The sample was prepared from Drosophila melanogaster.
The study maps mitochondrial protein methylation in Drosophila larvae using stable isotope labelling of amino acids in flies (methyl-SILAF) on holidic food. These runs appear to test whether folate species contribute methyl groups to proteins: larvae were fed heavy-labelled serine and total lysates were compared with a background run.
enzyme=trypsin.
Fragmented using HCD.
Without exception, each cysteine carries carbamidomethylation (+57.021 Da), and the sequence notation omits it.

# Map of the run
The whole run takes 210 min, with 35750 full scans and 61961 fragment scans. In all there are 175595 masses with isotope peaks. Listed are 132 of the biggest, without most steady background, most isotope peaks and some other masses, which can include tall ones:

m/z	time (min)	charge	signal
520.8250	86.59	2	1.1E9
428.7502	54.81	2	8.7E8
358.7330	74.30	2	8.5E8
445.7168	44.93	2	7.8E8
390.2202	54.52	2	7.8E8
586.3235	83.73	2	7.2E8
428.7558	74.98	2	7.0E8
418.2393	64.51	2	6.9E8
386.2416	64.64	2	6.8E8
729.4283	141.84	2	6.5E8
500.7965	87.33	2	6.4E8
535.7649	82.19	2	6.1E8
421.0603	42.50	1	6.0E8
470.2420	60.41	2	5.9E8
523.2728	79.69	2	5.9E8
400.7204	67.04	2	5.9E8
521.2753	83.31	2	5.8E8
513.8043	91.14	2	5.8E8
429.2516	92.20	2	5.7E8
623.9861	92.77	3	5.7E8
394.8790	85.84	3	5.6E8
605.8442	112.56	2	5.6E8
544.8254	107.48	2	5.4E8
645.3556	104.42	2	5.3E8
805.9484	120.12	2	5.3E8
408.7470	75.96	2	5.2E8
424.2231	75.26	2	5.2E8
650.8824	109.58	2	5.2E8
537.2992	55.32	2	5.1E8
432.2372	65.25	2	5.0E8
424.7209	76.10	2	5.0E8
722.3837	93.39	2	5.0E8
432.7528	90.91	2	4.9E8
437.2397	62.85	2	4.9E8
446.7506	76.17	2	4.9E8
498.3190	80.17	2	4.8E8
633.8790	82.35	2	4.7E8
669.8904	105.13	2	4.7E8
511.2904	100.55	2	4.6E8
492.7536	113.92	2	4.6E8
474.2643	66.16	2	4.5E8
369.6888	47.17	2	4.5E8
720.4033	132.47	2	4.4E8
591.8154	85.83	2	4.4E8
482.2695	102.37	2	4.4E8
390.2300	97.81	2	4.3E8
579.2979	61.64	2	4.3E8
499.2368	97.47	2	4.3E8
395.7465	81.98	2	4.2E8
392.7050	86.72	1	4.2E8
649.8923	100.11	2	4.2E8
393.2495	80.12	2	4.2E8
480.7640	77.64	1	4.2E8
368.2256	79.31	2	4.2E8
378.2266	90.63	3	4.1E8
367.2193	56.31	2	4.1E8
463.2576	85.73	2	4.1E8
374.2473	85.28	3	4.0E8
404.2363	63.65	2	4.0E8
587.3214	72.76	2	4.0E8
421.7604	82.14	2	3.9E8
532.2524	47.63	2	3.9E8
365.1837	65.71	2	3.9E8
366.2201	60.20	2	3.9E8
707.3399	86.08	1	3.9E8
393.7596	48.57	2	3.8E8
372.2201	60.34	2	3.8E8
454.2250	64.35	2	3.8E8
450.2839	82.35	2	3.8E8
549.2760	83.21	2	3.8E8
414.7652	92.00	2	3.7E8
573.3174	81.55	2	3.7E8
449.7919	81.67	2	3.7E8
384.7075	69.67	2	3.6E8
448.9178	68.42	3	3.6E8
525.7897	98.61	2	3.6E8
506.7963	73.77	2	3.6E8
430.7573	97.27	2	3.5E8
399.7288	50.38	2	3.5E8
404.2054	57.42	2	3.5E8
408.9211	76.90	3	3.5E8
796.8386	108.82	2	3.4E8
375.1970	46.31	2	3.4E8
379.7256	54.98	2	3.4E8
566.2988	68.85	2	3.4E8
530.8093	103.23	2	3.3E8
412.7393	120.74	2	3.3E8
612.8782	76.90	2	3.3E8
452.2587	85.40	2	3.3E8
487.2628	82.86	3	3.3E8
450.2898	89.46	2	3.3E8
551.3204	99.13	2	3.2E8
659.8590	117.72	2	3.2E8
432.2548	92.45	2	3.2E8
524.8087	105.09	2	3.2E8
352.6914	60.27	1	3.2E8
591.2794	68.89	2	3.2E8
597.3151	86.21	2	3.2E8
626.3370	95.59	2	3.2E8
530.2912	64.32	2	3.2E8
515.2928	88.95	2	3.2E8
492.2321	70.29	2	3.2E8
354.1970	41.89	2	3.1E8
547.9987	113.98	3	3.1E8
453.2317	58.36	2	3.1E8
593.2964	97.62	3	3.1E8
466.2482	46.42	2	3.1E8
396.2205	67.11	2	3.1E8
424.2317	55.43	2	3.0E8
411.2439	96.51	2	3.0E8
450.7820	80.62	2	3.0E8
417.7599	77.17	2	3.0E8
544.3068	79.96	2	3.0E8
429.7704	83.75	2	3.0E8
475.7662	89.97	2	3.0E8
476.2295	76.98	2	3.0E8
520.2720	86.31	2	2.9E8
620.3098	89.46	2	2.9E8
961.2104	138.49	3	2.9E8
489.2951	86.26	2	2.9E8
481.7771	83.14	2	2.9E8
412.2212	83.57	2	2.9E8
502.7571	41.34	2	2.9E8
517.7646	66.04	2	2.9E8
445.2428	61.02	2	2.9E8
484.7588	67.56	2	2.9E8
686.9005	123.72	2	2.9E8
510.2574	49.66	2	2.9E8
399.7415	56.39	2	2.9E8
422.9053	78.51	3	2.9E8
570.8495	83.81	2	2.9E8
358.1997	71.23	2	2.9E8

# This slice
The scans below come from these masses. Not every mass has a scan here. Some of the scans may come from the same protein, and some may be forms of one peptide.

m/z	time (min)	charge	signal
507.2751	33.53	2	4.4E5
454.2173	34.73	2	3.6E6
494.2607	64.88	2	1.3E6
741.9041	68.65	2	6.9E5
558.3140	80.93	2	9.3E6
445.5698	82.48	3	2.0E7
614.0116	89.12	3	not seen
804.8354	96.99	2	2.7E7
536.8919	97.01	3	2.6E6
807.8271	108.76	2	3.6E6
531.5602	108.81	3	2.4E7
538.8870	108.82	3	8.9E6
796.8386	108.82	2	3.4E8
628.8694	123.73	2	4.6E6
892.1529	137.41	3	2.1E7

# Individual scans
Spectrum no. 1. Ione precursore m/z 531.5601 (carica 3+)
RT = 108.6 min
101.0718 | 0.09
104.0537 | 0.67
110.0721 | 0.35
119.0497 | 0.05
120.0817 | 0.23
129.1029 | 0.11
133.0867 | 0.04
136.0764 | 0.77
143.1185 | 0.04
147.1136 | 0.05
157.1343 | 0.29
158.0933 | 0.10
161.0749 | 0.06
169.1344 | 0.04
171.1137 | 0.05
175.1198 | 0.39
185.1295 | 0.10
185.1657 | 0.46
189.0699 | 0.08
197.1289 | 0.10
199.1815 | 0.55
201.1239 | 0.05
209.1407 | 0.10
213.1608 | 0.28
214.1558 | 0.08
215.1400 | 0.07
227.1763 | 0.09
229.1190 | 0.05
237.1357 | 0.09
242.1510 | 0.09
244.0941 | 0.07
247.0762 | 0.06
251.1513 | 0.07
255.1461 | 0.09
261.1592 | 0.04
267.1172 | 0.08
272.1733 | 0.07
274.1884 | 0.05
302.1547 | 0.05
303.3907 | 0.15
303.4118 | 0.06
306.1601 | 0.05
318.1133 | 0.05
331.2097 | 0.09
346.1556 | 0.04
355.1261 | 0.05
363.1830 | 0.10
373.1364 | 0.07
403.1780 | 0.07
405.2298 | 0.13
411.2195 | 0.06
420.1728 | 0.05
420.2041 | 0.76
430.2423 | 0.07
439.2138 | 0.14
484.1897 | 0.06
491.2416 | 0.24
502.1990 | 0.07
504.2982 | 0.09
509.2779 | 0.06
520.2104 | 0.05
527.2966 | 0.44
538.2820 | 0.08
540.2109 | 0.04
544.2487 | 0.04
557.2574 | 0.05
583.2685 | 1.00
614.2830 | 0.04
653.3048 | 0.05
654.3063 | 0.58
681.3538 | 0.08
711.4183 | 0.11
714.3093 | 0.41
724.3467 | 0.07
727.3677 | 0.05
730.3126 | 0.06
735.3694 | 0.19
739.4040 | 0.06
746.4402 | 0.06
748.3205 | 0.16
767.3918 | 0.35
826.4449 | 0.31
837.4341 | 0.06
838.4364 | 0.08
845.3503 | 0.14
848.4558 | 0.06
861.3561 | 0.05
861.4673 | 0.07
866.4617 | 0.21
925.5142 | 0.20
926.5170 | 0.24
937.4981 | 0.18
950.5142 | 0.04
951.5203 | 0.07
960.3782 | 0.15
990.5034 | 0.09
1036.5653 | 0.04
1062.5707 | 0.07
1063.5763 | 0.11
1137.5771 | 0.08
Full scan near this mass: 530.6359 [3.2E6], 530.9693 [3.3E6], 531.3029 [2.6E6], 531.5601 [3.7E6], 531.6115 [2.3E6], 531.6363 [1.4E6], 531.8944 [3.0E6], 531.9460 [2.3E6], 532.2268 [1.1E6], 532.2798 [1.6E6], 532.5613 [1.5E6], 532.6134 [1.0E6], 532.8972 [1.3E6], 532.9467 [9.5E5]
Top candidate: MGETTIDMMYGGMR
Conf.: confident, 99%
Alternative assignments: none in contention
Peak assignments: 175.1198 -> y1, 306.1601 -> y2, 363.1830 -> y3, 420.2041 -> y4, 583.2685 -> y5, 714.3093 -> y6, 845.3503 -> y7, 960.3782 -> y8, 189.0699 -> b2, 318.1133 -> b3, 520.2104 -> b5, 748.3205 -> b7, 158.0933 -> y1-NH3, 346.1556 -> y3-NH3, 403.1780 -> y4-NH3, 502.1990 -> b5-H2O, 730.3126 -> b7-H2O, 861.3561 -> b8-H2O, 161.0749 -> a2, 104.0537 -> immonium M, 136.0764 -> immonium Y
Likely also present: IIGMIHVDALPGTPR, charge 3, m/z 530.64; its peaks: 227.1763 -> b2, 272.1733 -> y2, 430.2423 -> y4, 527.2966 -> y5, 711.4183 -> y7, 826.4449 -> y8, 925.5142 -> y9, 950.5142 -> b9, 1062.5707 -> y10

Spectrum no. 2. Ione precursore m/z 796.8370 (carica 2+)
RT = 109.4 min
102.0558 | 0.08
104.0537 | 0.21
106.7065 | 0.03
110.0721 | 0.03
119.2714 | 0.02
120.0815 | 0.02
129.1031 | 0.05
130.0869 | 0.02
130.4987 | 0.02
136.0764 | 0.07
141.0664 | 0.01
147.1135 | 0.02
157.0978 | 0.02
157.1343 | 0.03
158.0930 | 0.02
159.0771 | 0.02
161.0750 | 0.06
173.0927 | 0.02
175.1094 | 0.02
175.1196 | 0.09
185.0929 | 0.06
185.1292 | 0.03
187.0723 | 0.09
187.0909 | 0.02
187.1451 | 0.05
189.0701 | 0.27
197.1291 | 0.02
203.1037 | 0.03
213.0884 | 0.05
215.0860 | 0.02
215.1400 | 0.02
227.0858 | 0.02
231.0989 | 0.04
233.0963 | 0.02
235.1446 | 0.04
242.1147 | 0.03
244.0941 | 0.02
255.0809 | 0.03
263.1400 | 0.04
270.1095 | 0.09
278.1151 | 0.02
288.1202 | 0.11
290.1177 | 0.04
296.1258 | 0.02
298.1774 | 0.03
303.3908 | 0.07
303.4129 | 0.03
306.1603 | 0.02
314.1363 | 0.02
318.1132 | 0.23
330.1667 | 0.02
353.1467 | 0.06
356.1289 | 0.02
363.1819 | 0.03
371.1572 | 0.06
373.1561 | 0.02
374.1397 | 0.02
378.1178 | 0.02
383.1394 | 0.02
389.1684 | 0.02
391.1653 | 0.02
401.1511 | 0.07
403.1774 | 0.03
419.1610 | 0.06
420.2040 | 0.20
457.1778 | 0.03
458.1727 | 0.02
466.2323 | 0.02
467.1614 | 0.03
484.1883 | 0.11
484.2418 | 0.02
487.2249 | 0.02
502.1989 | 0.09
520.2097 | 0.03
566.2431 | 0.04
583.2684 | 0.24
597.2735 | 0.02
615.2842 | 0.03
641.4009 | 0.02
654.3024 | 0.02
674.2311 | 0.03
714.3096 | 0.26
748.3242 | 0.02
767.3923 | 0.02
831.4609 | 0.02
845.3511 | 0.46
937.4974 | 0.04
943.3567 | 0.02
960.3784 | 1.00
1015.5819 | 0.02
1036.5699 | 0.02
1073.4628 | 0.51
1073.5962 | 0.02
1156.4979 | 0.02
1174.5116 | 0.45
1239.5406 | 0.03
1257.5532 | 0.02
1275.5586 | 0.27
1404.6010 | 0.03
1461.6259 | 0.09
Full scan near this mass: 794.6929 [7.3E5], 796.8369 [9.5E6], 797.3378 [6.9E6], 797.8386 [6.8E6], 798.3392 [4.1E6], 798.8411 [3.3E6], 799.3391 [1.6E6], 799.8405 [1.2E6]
The same neutral mass as scan 1, at another charge. Shared peaks include scan 1's y1, y2, y3, y4, y5, y6, y7 and y8.
Top candidate: MGETTIDMMYGGMR
Conf.: confident, 99%
Alternative assignments: none in contention
Peak assignments: 175.1196 -> y1, 306.1603 -> y2, 363.1819 -> y3, 420.2040 -> y4, 583.2684 -> y5, 714.3096 -> y6, 845.3511 -> y7, 960.3784 -> y8, 1073.4628 -> y9, 1174.5116 -> y10, 1275.5586 -> y11, 1404.6010 -> y12, 1461.6259 -> y13, 189.0701 -> b2, 318.1132 -> b3, 419.1610 -> b4, 520.2097 -> b5, 748.3242 -> b7, 158.0930 -> y1-NH3, 403.1774 -> y4-NH3, 566.2431 -> y5-NH3, 943.3567 -> y8-NH3, 1156.4979 -> y10-H2O, 1257.5532 -> y11-H2O, 401.1511 -> b4-H2O, 502.1989 -> b5-H2O, 615.2842 -> b6-H2O, 161.0750 -> a2, 290.1177 -> a3, 391.1653 -> a4, 159.0771 -> internal GE-CO, 175.1094 -> internal TT-CO, 185.0929 -> internal TT-H2O, 187.0723 -> internal GE, 187.1451 -> internal TI-CO, 197.1291 -> internal TI-H2O, 203.1037 -> internal TT, 213.0884 -> internal ET-H2O, 215.1400 -> internal TI, 231.0989 -> internal ET, 270.1095 -> internal GET-H2O, 278.1151 -> internal YGG, 288.1202 -> internal GET, 330.1667 -> internal TID, 378.1178 -> internal DMM, 389.1684 -> internal GETT, 102.0558 -> immonium E, 104.0537 -> immonium M, 136.0764 -> immonium Y

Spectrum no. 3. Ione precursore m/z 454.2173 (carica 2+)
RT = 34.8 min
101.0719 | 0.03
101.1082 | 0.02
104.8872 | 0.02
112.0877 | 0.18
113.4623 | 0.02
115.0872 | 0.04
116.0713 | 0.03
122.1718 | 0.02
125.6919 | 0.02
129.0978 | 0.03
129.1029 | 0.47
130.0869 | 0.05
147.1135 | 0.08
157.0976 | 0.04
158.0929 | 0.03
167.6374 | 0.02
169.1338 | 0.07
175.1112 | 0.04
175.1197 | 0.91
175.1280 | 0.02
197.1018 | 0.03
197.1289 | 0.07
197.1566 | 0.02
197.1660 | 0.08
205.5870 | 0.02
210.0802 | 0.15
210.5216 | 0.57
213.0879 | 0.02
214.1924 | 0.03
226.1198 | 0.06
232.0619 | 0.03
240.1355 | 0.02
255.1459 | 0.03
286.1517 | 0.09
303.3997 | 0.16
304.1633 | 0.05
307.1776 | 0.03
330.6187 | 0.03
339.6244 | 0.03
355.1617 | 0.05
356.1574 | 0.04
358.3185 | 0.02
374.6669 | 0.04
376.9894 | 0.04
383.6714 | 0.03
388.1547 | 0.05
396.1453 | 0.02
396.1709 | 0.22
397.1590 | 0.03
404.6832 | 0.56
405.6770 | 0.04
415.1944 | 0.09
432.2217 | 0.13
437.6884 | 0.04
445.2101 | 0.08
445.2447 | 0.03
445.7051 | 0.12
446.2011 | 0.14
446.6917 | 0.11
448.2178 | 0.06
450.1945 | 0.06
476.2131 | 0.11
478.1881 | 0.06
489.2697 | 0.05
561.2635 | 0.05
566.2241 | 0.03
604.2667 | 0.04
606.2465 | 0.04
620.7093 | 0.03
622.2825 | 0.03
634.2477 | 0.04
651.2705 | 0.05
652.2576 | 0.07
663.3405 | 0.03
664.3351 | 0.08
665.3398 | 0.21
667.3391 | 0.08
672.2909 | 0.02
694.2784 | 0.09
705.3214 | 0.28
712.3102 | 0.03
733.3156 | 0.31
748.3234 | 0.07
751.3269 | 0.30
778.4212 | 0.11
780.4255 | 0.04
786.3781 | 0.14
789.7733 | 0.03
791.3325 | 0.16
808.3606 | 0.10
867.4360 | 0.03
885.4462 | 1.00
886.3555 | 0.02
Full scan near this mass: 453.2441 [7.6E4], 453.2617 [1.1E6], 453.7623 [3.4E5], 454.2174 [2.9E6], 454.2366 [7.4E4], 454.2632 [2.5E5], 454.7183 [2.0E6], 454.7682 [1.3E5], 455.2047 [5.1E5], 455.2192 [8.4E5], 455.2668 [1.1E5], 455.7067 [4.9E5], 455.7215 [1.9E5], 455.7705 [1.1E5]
Top candidate: VPQEQER with a sodium ion in place of a proton (+21.982 Da); the site is not settled
Conf.: probable, 90%
Alternative assignments: none in contention
Peak assignments: 175.1197 -> y1, 304.1633 -> y2, 432.2217 -> y3, 356.1574 -> y5 2+, 808.3606 -> y6, 404.6832 -> y6 2+, 197.1289 -> b2, 476.2131 -> b4, 604.2667 -> b5, 733.3156 -> b6, 158.0929 -> y1-NH3, 286.1517 -> y2-H2O, 415.1944 -> y3-NH3, 566.2241 -> y4-NH3, 694.2784 -> y5-NH3, 791.3325 -> y6-NH3, 396.1709 -> y6-NH3 2+, 307.1776 -> b3-H2O, 169.1338 -> a2, 448.2178 -> a4, 705.3214 -> a6, 445.2101 -> p-H2O 2+, 445.7051 -> p-NH3 2+, 634.2477 -> internal PQE[+21.9819]QE, 101.0719 -> immonium Q, 112.0877 -> immonium R-NH3

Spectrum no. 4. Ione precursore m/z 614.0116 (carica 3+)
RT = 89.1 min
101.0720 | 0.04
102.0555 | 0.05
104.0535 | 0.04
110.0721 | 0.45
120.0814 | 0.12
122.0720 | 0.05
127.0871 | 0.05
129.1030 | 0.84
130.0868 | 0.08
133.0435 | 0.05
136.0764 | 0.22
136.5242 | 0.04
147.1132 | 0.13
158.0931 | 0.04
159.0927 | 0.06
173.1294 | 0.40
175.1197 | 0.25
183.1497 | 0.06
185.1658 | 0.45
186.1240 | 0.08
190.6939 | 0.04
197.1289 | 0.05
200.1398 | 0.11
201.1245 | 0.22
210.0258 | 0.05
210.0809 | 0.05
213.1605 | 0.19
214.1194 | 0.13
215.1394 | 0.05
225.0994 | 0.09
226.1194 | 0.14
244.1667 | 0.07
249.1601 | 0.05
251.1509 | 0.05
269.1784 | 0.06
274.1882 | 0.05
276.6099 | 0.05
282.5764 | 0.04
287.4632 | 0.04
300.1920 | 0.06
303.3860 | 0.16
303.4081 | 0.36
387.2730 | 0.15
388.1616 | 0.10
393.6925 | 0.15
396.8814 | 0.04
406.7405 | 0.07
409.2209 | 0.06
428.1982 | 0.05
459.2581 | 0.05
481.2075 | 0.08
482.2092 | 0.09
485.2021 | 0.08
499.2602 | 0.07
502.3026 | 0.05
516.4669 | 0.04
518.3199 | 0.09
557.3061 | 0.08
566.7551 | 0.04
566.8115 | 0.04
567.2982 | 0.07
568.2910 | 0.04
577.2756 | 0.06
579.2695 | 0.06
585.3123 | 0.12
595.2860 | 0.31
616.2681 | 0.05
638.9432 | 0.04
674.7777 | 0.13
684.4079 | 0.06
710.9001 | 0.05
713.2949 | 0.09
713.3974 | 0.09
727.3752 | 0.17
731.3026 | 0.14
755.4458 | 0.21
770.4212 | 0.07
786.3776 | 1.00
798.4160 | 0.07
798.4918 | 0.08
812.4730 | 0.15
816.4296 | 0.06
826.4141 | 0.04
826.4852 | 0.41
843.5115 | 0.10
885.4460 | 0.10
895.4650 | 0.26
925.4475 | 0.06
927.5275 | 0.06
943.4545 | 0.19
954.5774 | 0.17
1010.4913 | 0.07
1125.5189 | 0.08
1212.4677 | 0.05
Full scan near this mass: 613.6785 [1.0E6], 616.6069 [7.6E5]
Top candidate: SLRDVLAAKVPQEQER with an M+1 precursor
Conf.: probable, 90%
Alternative assignments: none in contention
Peak assignments: 175.1197 -> y1, 786.3776 -> y6, 393.6925 -> y6 2+, 885.4460 -> y7, 201.1245 -> b2, 684.4079 -> b6, 755.4458 -> b7, 826.4852 -> b8, 954.5774 -> b9, 158.0931 -> y1-NH3, 518.3199 -> b10-H2O 2+, 173.1294 -> a2, 798.4918 -> a8, 101.0720 -> immonium Q, 102.0555 -> immonium E

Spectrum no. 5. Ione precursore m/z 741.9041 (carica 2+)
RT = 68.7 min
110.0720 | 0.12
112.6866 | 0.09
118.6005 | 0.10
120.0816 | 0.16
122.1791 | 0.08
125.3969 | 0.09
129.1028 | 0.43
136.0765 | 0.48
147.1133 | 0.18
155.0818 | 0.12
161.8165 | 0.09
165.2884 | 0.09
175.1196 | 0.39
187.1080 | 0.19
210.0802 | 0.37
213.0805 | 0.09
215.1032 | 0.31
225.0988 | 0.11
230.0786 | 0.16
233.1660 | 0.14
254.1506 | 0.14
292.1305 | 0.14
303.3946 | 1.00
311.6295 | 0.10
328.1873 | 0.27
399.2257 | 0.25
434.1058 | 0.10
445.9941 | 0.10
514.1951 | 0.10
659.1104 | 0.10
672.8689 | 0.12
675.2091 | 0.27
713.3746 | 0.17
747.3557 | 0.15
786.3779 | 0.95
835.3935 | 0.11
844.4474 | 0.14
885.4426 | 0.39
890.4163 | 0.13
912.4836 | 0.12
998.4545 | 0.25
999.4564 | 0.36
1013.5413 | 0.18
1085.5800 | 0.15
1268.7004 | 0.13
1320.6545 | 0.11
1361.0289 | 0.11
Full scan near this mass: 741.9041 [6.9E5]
Top candidate: DVLAAKVPQEQER
Conf.: confident, 99%
Alternative assignments: none in contention
Peak assignments: 175.1196 -> y1, 786.3779 -> y6, 885.4426 -> y7, 1013.5413 -> y8, 1268.7004 -> y11, 215.1032 -> b2, 328.1873 -> b3, 399.2257 -> b4, 187.1080 -> a2

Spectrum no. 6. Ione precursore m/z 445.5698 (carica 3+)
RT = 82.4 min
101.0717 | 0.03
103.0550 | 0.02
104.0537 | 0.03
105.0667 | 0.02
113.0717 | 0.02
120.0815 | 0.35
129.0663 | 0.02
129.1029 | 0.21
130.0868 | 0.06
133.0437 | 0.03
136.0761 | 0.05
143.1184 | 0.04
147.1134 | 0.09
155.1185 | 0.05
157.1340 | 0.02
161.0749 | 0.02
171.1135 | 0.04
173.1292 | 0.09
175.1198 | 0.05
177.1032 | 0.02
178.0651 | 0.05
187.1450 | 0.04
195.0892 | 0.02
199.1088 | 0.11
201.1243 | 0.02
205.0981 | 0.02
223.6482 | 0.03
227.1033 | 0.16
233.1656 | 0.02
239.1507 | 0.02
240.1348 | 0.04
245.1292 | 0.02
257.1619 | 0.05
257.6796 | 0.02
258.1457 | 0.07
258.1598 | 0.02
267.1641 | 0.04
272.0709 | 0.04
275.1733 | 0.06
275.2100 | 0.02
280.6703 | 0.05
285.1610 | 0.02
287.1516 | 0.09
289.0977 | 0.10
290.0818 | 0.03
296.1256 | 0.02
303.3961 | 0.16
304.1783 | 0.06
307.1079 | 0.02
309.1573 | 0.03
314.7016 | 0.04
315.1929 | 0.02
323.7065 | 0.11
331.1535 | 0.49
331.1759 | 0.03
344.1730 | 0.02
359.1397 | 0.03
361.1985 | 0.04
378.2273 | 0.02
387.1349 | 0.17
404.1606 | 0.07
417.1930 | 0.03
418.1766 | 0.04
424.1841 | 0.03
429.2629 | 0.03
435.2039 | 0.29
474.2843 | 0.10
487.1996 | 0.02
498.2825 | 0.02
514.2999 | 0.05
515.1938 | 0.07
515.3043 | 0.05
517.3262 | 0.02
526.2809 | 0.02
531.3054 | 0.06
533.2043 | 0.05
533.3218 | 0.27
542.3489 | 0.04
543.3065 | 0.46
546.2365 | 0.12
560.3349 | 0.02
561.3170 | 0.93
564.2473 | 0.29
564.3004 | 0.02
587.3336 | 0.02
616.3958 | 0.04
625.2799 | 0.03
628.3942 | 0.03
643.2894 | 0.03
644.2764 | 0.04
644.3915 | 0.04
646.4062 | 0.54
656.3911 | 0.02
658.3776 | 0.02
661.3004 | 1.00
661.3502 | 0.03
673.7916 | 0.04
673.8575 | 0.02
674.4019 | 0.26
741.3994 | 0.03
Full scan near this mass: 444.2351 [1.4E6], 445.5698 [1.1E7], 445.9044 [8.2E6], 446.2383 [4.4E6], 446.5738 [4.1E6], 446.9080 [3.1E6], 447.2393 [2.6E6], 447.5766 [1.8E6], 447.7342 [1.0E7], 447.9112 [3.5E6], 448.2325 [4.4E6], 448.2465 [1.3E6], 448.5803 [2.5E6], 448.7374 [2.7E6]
Top candidate: FRGLSIPECQK
Conf.: confident, 99%
Alternative assignments: none in contention
Peak assignments: 147.1134 -> y1, 275.1733 -> y2, 435.2039 -> y3, 564.2473 -> y4, 661.3004 -> y5, 331.1535 -> y5 2+, 304.1783 -> b2, 361.1985 -> b3, 474.2843 -> b4, 561.3170 -> b5, 674.4019 -> b6, 129.1029 -> y1-H2O, 130.0868 -> y1-NH3, 257.1619 -> y2-H2O, 258.1457 -> y2-NH3, 417.1930 -> y3-H2O, 418.1766 -> y3-NH3, 546.2365 -> y4-H2O, 643.2894 -> y5-H2O, 644.2764 -> y5-NH3, 287.1516 -> b2-NH3, 344.1730 -> b3-NH3, 543.3065 -> b5-H2O, 656.3911 -> b6-H2O, 533.3218 -> a5, 646.4062 -> a6, 143.1184 -> internal GL-CO, 171.1135 -> internal GL, 173.1292 -> internal LS-CO, 199.1088 -> internal PE-CO, 201.1243 -> internal LS, 227.1033 -> internal PE, 272.0709 -> internal EC-H2O, 289.0977 -> internal CQ, 290.0818 -> internal EC, 387.1349 -> internal PEC, 515.1938 -> internal PECQ, 101.0717 -> immonium Q, 120.0815 -> immonium F, 133.0437 -> immonium C(cam)

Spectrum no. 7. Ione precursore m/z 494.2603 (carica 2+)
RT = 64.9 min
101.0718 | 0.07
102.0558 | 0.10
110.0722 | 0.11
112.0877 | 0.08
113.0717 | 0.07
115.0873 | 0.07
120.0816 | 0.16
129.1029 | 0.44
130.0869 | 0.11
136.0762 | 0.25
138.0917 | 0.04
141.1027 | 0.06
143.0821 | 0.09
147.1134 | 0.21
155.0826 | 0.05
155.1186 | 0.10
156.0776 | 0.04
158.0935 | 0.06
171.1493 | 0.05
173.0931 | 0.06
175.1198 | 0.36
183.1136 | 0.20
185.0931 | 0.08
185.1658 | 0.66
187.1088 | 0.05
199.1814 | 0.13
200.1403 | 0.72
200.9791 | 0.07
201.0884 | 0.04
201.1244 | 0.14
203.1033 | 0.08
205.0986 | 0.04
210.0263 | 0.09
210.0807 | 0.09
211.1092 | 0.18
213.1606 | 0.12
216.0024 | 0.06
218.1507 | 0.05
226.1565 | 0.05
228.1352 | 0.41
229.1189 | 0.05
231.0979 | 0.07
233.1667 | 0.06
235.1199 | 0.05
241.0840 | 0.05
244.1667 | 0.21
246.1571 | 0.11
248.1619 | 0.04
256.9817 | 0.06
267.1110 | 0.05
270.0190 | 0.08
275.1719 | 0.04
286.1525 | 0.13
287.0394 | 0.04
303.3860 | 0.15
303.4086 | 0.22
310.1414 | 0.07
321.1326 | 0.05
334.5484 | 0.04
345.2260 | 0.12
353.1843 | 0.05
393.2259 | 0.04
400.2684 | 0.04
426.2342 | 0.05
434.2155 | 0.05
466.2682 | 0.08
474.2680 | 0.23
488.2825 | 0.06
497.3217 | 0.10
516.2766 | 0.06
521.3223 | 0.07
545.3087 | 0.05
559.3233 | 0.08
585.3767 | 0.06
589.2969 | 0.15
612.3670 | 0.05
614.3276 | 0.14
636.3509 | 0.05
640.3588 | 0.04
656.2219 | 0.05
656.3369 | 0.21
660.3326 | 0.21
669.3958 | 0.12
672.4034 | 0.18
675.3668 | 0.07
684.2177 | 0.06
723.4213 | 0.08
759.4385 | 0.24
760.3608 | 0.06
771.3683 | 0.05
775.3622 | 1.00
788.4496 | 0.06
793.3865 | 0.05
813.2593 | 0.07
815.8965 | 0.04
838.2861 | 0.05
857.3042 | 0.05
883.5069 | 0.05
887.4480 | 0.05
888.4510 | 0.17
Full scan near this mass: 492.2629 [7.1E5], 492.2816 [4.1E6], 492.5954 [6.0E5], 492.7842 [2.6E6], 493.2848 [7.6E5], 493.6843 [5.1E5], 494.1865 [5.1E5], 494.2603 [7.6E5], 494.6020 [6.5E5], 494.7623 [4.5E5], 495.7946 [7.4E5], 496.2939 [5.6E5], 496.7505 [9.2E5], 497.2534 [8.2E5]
Top candidate: VLDADEGIR
Conf.: confident, 99%
Alternative assignments: none in contention
Peak assignments: 175.1198 -> y1, 345.2260 -> y3, 474.2680 -> y4, 589.2969 -> y5, 660.3326 -> y6, 775.3622 -> y7, 888.4510 -> y8, 213.1606 -> b2, 158.0935 -> y1-NH3, 185.1658 -> a2, 102.0558 -> immonium E, 112.0877 -> immonium R-NH3

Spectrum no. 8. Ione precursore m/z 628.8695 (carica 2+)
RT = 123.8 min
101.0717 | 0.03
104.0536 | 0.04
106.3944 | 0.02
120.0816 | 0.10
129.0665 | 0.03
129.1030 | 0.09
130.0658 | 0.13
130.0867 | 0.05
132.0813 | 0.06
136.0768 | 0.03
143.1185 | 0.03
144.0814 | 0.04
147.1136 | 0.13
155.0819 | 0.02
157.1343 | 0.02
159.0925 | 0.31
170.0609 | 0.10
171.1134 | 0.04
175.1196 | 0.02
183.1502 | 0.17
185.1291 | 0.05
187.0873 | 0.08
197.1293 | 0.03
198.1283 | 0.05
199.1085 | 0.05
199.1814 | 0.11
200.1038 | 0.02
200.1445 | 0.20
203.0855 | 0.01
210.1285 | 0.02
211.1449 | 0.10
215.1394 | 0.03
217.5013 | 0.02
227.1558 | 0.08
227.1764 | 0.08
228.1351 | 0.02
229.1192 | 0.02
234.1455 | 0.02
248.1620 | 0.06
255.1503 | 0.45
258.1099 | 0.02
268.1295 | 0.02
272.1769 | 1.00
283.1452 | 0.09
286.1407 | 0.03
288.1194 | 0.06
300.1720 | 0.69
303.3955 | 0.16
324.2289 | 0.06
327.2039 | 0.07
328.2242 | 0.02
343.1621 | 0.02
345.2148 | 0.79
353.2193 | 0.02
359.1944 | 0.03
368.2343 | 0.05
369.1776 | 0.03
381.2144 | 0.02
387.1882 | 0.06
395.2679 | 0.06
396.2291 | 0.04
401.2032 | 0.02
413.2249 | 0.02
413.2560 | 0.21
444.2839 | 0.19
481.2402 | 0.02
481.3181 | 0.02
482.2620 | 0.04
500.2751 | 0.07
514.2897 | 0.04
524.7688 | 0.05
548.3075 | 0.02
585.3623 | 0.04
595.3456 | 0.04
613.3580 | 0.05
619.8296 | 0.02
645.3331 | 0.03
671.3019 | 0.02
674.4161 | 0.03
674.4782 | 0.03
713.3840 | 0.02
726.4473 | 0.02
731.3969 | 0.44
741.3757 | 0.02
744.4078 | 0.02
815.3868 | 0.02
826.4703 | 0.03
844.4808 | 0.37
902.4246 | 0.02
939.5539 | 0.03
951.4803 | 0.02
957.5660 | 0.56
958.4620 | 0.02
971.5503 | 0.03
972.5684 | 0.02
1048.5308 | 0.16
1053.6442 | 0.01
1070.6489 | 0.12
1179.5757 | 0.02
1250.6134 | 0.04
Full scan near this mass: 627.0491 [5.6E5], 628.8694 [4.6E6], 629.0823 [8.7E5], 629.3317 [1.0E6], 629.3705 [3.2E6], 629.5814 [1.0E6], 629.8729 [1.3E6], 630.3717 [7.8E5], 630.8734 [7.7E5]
Top candidate: WLLLTGEVPTK
Conf.: confident, 99%
Alternative assignments: none in contention
Peak assignments: 147.1136 -> y1, 248.1620 -> y2, 345.2148 -> y3, 444.2839 -> y4, 731.3969 -> y7, 844.4808 -> y8, 957.5660 -> y9, 1070.6489 -> y10, 300.1720 -> b2, 413.2560 -> b3, 129.1030 -> y1-H2O, 130.0867 -> y1-NH3, 327.2039 -> y3-H2O, 713.3840 -> y7-H2O, 826.4703 -> y8-H2O, 939.5539 -> y9-H2O, 272.1769 -> a2, 171.1134 -> internal PT-CO, 197.1293 -> internal VP, 199.1085 -> internal PT, 199.1814 -> internal LL-CO, 215.1394 -> internal LT, 227.1764 -> internal LL, 229.1192 -> internal EV, 268.1295 -> internal GEV-H2O, 286.1407 -> internal GEV, 288.1194 -> internal TGE, 328.2242 -> internal LLT, 387.1882 -> internal TGEV, 401.2032 -> internal LTGE, 159.0925 -> immonium W

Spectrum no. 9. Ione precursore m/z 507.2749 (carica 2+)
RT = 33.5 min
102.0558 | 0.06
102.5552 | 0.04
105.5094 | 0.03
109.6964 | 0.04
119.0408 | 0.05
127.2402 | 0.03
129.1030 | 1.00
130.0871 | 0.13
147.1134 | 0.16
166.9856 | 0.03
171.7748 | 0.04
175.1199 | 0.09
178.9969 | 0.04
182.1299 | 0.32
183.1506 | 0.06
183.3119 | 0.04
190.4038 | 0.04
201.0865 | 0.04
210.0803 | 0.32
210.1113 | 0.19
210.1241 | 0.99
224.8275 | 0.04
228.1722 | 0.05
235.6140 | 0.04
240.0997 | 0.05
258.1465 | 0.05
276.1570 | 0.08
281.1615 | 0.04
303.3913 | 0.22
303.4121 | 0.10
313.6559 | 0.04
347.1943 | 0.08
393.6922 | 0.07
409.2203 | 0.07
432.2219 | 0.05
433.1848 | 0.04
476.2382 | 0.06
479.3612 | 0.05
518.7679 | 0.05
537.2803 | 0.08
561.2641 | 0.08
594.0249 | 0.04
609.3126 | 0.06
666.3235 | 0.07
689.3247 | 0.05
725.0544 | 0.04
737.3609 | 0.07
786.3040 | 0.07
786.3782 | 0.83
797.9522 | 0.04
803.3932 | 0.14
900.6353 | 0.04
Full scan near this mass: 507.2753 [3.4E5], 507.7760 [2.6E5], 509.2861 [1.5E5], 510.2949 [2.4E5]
Top candidate: KVPQEQER
Conf.: confident, 99%
Alternative assignments: none in contention
Peak assignments: 175.1199 -> y1, 432.2219 -> y3, 561.2641 -> y4, 689.3247 -> y5, 786.3782 -> y6, 393.6922 -> y6 2+, 228.1722 -> b2, 102.0558 -> immonium E

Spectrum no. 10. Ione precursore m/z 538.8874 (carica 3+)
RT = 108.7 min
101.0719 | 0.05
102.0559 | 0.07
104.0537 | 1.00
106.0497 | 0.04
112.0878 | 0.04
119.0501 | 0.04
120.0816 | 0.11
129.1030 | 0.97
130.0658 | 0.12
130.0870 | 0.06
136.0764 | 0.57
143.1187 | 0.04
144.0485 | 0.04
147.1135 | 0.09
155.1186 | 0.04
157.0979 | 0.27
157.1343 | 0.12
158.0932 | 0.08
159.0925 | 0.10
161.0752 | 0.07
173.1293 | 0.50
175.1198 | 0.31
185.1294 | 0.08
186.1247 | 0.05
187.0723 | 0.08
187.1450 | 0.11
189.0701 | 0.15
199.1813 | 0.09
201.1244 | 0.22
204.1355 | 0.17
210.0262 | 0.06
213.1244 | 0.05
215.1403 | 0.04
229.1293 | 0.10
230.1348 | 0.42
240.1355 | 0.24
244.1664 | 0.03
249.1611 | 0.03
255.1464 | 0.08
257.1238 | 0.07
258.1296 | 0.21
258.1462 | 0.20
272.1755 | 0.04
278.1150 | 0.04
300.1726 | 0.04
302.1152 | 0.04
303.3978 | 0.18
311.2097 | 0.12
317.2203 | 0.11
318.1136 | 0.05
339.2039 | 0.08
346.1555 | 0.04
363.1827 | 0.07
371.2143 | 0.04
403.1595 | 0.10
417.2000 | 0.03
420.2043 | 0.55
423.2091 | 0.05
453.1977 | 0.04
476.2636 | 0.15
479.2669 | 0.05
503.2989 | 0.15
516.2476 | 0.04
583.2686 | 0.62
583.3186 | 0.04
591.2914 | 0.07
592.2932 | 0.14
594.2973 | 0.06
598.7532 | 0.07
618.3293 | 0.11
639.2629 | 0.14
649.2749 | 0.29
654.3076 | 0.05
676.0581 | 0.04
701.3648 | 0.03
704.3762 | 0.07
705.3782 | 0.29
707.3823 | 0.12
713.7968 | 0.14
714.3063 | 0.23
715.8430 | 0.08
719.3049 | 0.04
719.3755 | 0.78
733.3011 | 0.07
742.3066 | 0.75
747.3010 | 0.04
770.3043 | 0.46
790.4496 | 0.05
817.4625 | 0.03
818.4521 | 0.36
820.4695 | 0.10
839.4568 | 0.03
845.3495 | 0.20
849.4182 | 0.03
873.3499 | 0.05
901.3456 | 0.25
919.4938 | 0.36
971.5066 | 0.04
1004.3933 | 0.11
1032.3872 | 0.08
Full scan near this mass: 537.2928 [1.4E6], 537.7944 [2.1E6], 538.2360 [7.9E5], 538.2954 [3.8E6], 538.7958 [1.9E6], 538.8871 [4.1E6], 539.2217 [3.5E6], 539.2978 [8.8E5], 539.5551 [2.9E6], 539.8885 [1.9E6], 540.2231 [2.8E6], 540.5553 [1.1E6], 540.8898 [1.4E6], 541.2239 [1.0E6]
Relative to scan 2, the neutral mass is about 21.98 Da heavier. The peaks in common include scan 2's b2, b3, y1, y3, y4, y5, y6 and y7. Moved by the same mass: that scan's b7 to 770.3043.
Top candidate: MGETTIDMMYGGMR + a sodium ion in place of a proton (+21.982 Da) (site open)
Conf.: probable, 90%
Alternative assignments: none in contention
Peak assignments: 175.1198 -> y1, 363.1827 -> y3, 420.2043 -> y4, 583.2686 -> y5, 714.3063 -> y6, 845.3495 -> y7, 598.7532 -> y10 2+, 649.2749 -> y11 2+, 713.7968 -> y12 2+, 742.3066 -> y13 2+, 189.0701 -> b2, 318.1136 -> b3, 770.3043 -> b7, 901.3456 -> b8, 1032.3872 -> b9, 158.0932 -> y1-NH3, 346.1555 -> y3-NH3, 733.3011 -> y13-H2O 2+, 161.0752 -> a2, 873.3499 -> a8, 1004.3933 -> a9, 278.1150 -> internal YGG, 453.1977 -> internal TTID[+21.9819], 102.0559 -> immonium E, 104.0537 -> immonium M, 112.0878 -> immonium R-NH3, 136.0764 -> immonium Y

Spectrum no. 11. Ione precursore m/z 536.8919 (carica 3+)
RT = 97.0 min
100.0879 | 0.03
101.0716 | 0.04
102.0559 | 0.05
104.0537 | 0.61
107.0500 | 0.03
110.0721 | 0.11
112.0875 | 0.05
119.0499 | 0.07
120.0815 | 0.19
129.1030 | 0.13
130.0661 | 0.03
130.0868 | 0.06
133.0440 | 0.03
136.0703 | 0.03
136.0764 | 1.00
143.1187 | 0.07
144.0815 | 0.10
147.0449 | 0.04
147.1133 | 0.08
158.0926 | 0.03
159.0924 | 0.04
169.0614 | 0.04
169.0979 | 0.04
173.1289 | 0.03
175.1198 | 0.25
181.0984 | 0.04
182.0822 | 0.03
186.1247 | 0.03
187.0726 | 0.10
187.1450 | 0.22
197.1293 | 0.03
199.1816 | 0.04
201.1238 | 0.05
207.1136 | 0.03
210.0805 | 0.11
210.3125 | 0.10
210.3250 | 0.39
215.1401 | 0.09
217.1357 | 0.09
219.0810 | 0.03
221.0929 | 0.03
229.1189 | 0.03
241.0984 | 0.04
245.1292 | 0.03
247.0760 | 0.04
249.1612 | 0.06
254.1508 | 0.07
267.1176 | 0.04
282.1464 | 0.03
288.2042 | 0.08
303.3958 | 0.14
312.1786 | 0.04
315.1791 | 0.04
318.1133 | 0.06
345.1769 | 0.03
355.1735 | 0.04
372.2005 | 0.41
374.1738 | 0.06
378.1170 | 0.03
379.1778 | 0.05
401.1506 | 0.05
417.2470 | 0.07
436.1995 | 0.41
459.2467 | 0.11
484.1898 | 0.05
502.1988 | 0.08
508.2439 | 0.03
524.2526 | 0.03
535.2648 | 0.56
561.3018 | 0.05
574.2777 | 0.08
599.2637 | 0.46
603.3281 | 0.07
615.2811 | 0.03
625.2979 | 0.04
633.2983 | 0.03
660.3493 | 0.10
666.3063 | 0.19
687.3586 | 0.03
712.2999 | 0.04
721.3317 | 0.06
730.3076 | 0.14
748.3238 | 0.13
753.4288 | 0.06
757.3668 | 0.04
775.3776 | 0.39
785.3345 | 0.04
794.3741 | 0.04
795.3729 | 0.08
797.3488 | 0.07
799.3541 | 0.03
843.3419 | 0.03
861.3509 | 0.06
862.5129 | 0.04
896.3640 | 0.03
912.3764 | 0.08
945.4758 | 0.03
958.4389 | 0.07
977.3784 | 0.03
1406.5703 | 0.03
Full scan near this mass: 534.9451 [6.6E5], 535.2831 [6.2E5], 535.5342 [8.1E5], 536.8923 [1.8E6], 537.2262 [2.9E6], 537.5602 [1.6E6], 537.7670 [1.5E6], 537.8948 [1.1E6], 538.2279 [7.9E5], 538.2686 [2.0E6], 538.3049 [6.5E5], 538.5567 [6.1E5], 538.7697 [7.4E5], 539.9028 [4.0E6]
Against scan 2, this peptide measures about 15.99 Da heavier. Recurring here: scan 2's b3, b7 and y1. Moved by the same mass: scan 2's y3 to 379.1778, y4 to 436.1995, y5 to 599.2637, y6 to 730.3076, y7 to 861.3509.
Top candidate: MGETTIDMMYGGM[+15.9949]R
Conf.: confident, 99%
Alternative assignments: none in contention
Peak assignments: 175.1198 -> y1, 379.1778 -> y3, 436.1995 -> y4, 599.2637 -> y5, 730.3076 -> y6, 861.3509 -> y7, 318.1133 -> b3, 633.2983 -> b6, 748.3238 -> b7, 158.0926 -> y1-NH3, 315.1791 -> y3-CH4SO, 372.2005 -> y4-CH4SO, 535.2648 -> y5-CH4SO, 666.3063 -> y6-CH4SO, 797.3488 -> y7-CH4SO, 912.3764 -> y8-CH4SO, 401.1506 -> b4-H2O, 502.1988 -> b5-H2O, 615.2811 -> b6-H2O, 378.1170 -> internal DMM, 102.0559 -> immonium E, 104.0537 -> immonium M, 112.0875 -> immonium R-NH3, 136.0764 -> immonium Y
Likely also present: EGIDGWEIR, charge 2, m/z 537.77; its peaks: 187.0726 -> b2, 288.2042 -> y2, 417.2470 -> y3, 603.3281 -> y4, 660.3493 -> y5, 775.3776 -> y6

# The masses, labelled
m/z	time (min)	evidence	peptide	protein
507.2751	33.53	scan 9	KVPQEQER	Cs1
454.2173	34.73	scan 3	VPQEQER with a sodium ion in place of a proton (+21.982 Da) (unlocalised)	Cs1
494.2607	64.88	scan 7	VLDADEGIR	Cs1
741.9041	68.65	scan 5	DVLAAKVPQEQER	Cs1
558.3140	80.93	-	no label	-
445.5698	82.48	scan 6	FRGLSIPECQK	Cs1
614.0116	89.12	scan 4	SLRDVLAAKVPQEQER with an M+1 precursor	Cs1
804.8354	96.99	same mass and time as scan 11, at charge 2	MGETTIDMMYGGM[+15.9949]R	Cs1
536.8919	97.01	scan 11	MGETTIDMMYGGM[+15.9949]R	Cs1
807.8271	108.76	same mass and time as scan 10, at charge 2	MGETTIDMMYGGMR, carrying a sodium ion in place of a proton (+21.982 Da) at an undetermined site	Cs1
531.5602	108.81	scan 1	MGETTIDMMYGGMR	Cs1
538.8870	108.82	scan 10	MGETTIDMMYGGMR plus a sodium ion in place of a proton (+21.982 Da), site not determined	Cs1
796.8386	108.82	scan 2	MGETTIDMMYGGMR	Cs1
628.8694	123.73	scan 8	WLLLTGEVPTK	Cs1
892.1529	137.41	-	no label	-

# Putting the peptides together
- Scans 1, 2, 3, 4, 5, 6, 7, 8, 9, 10 and 11: 8 peptides of Probable citrate synthase, mitochondrial (Cs1, Q9W401). These scans cover residues 33-48, 61-74, 85-104 and 122-132 of its 464 residues.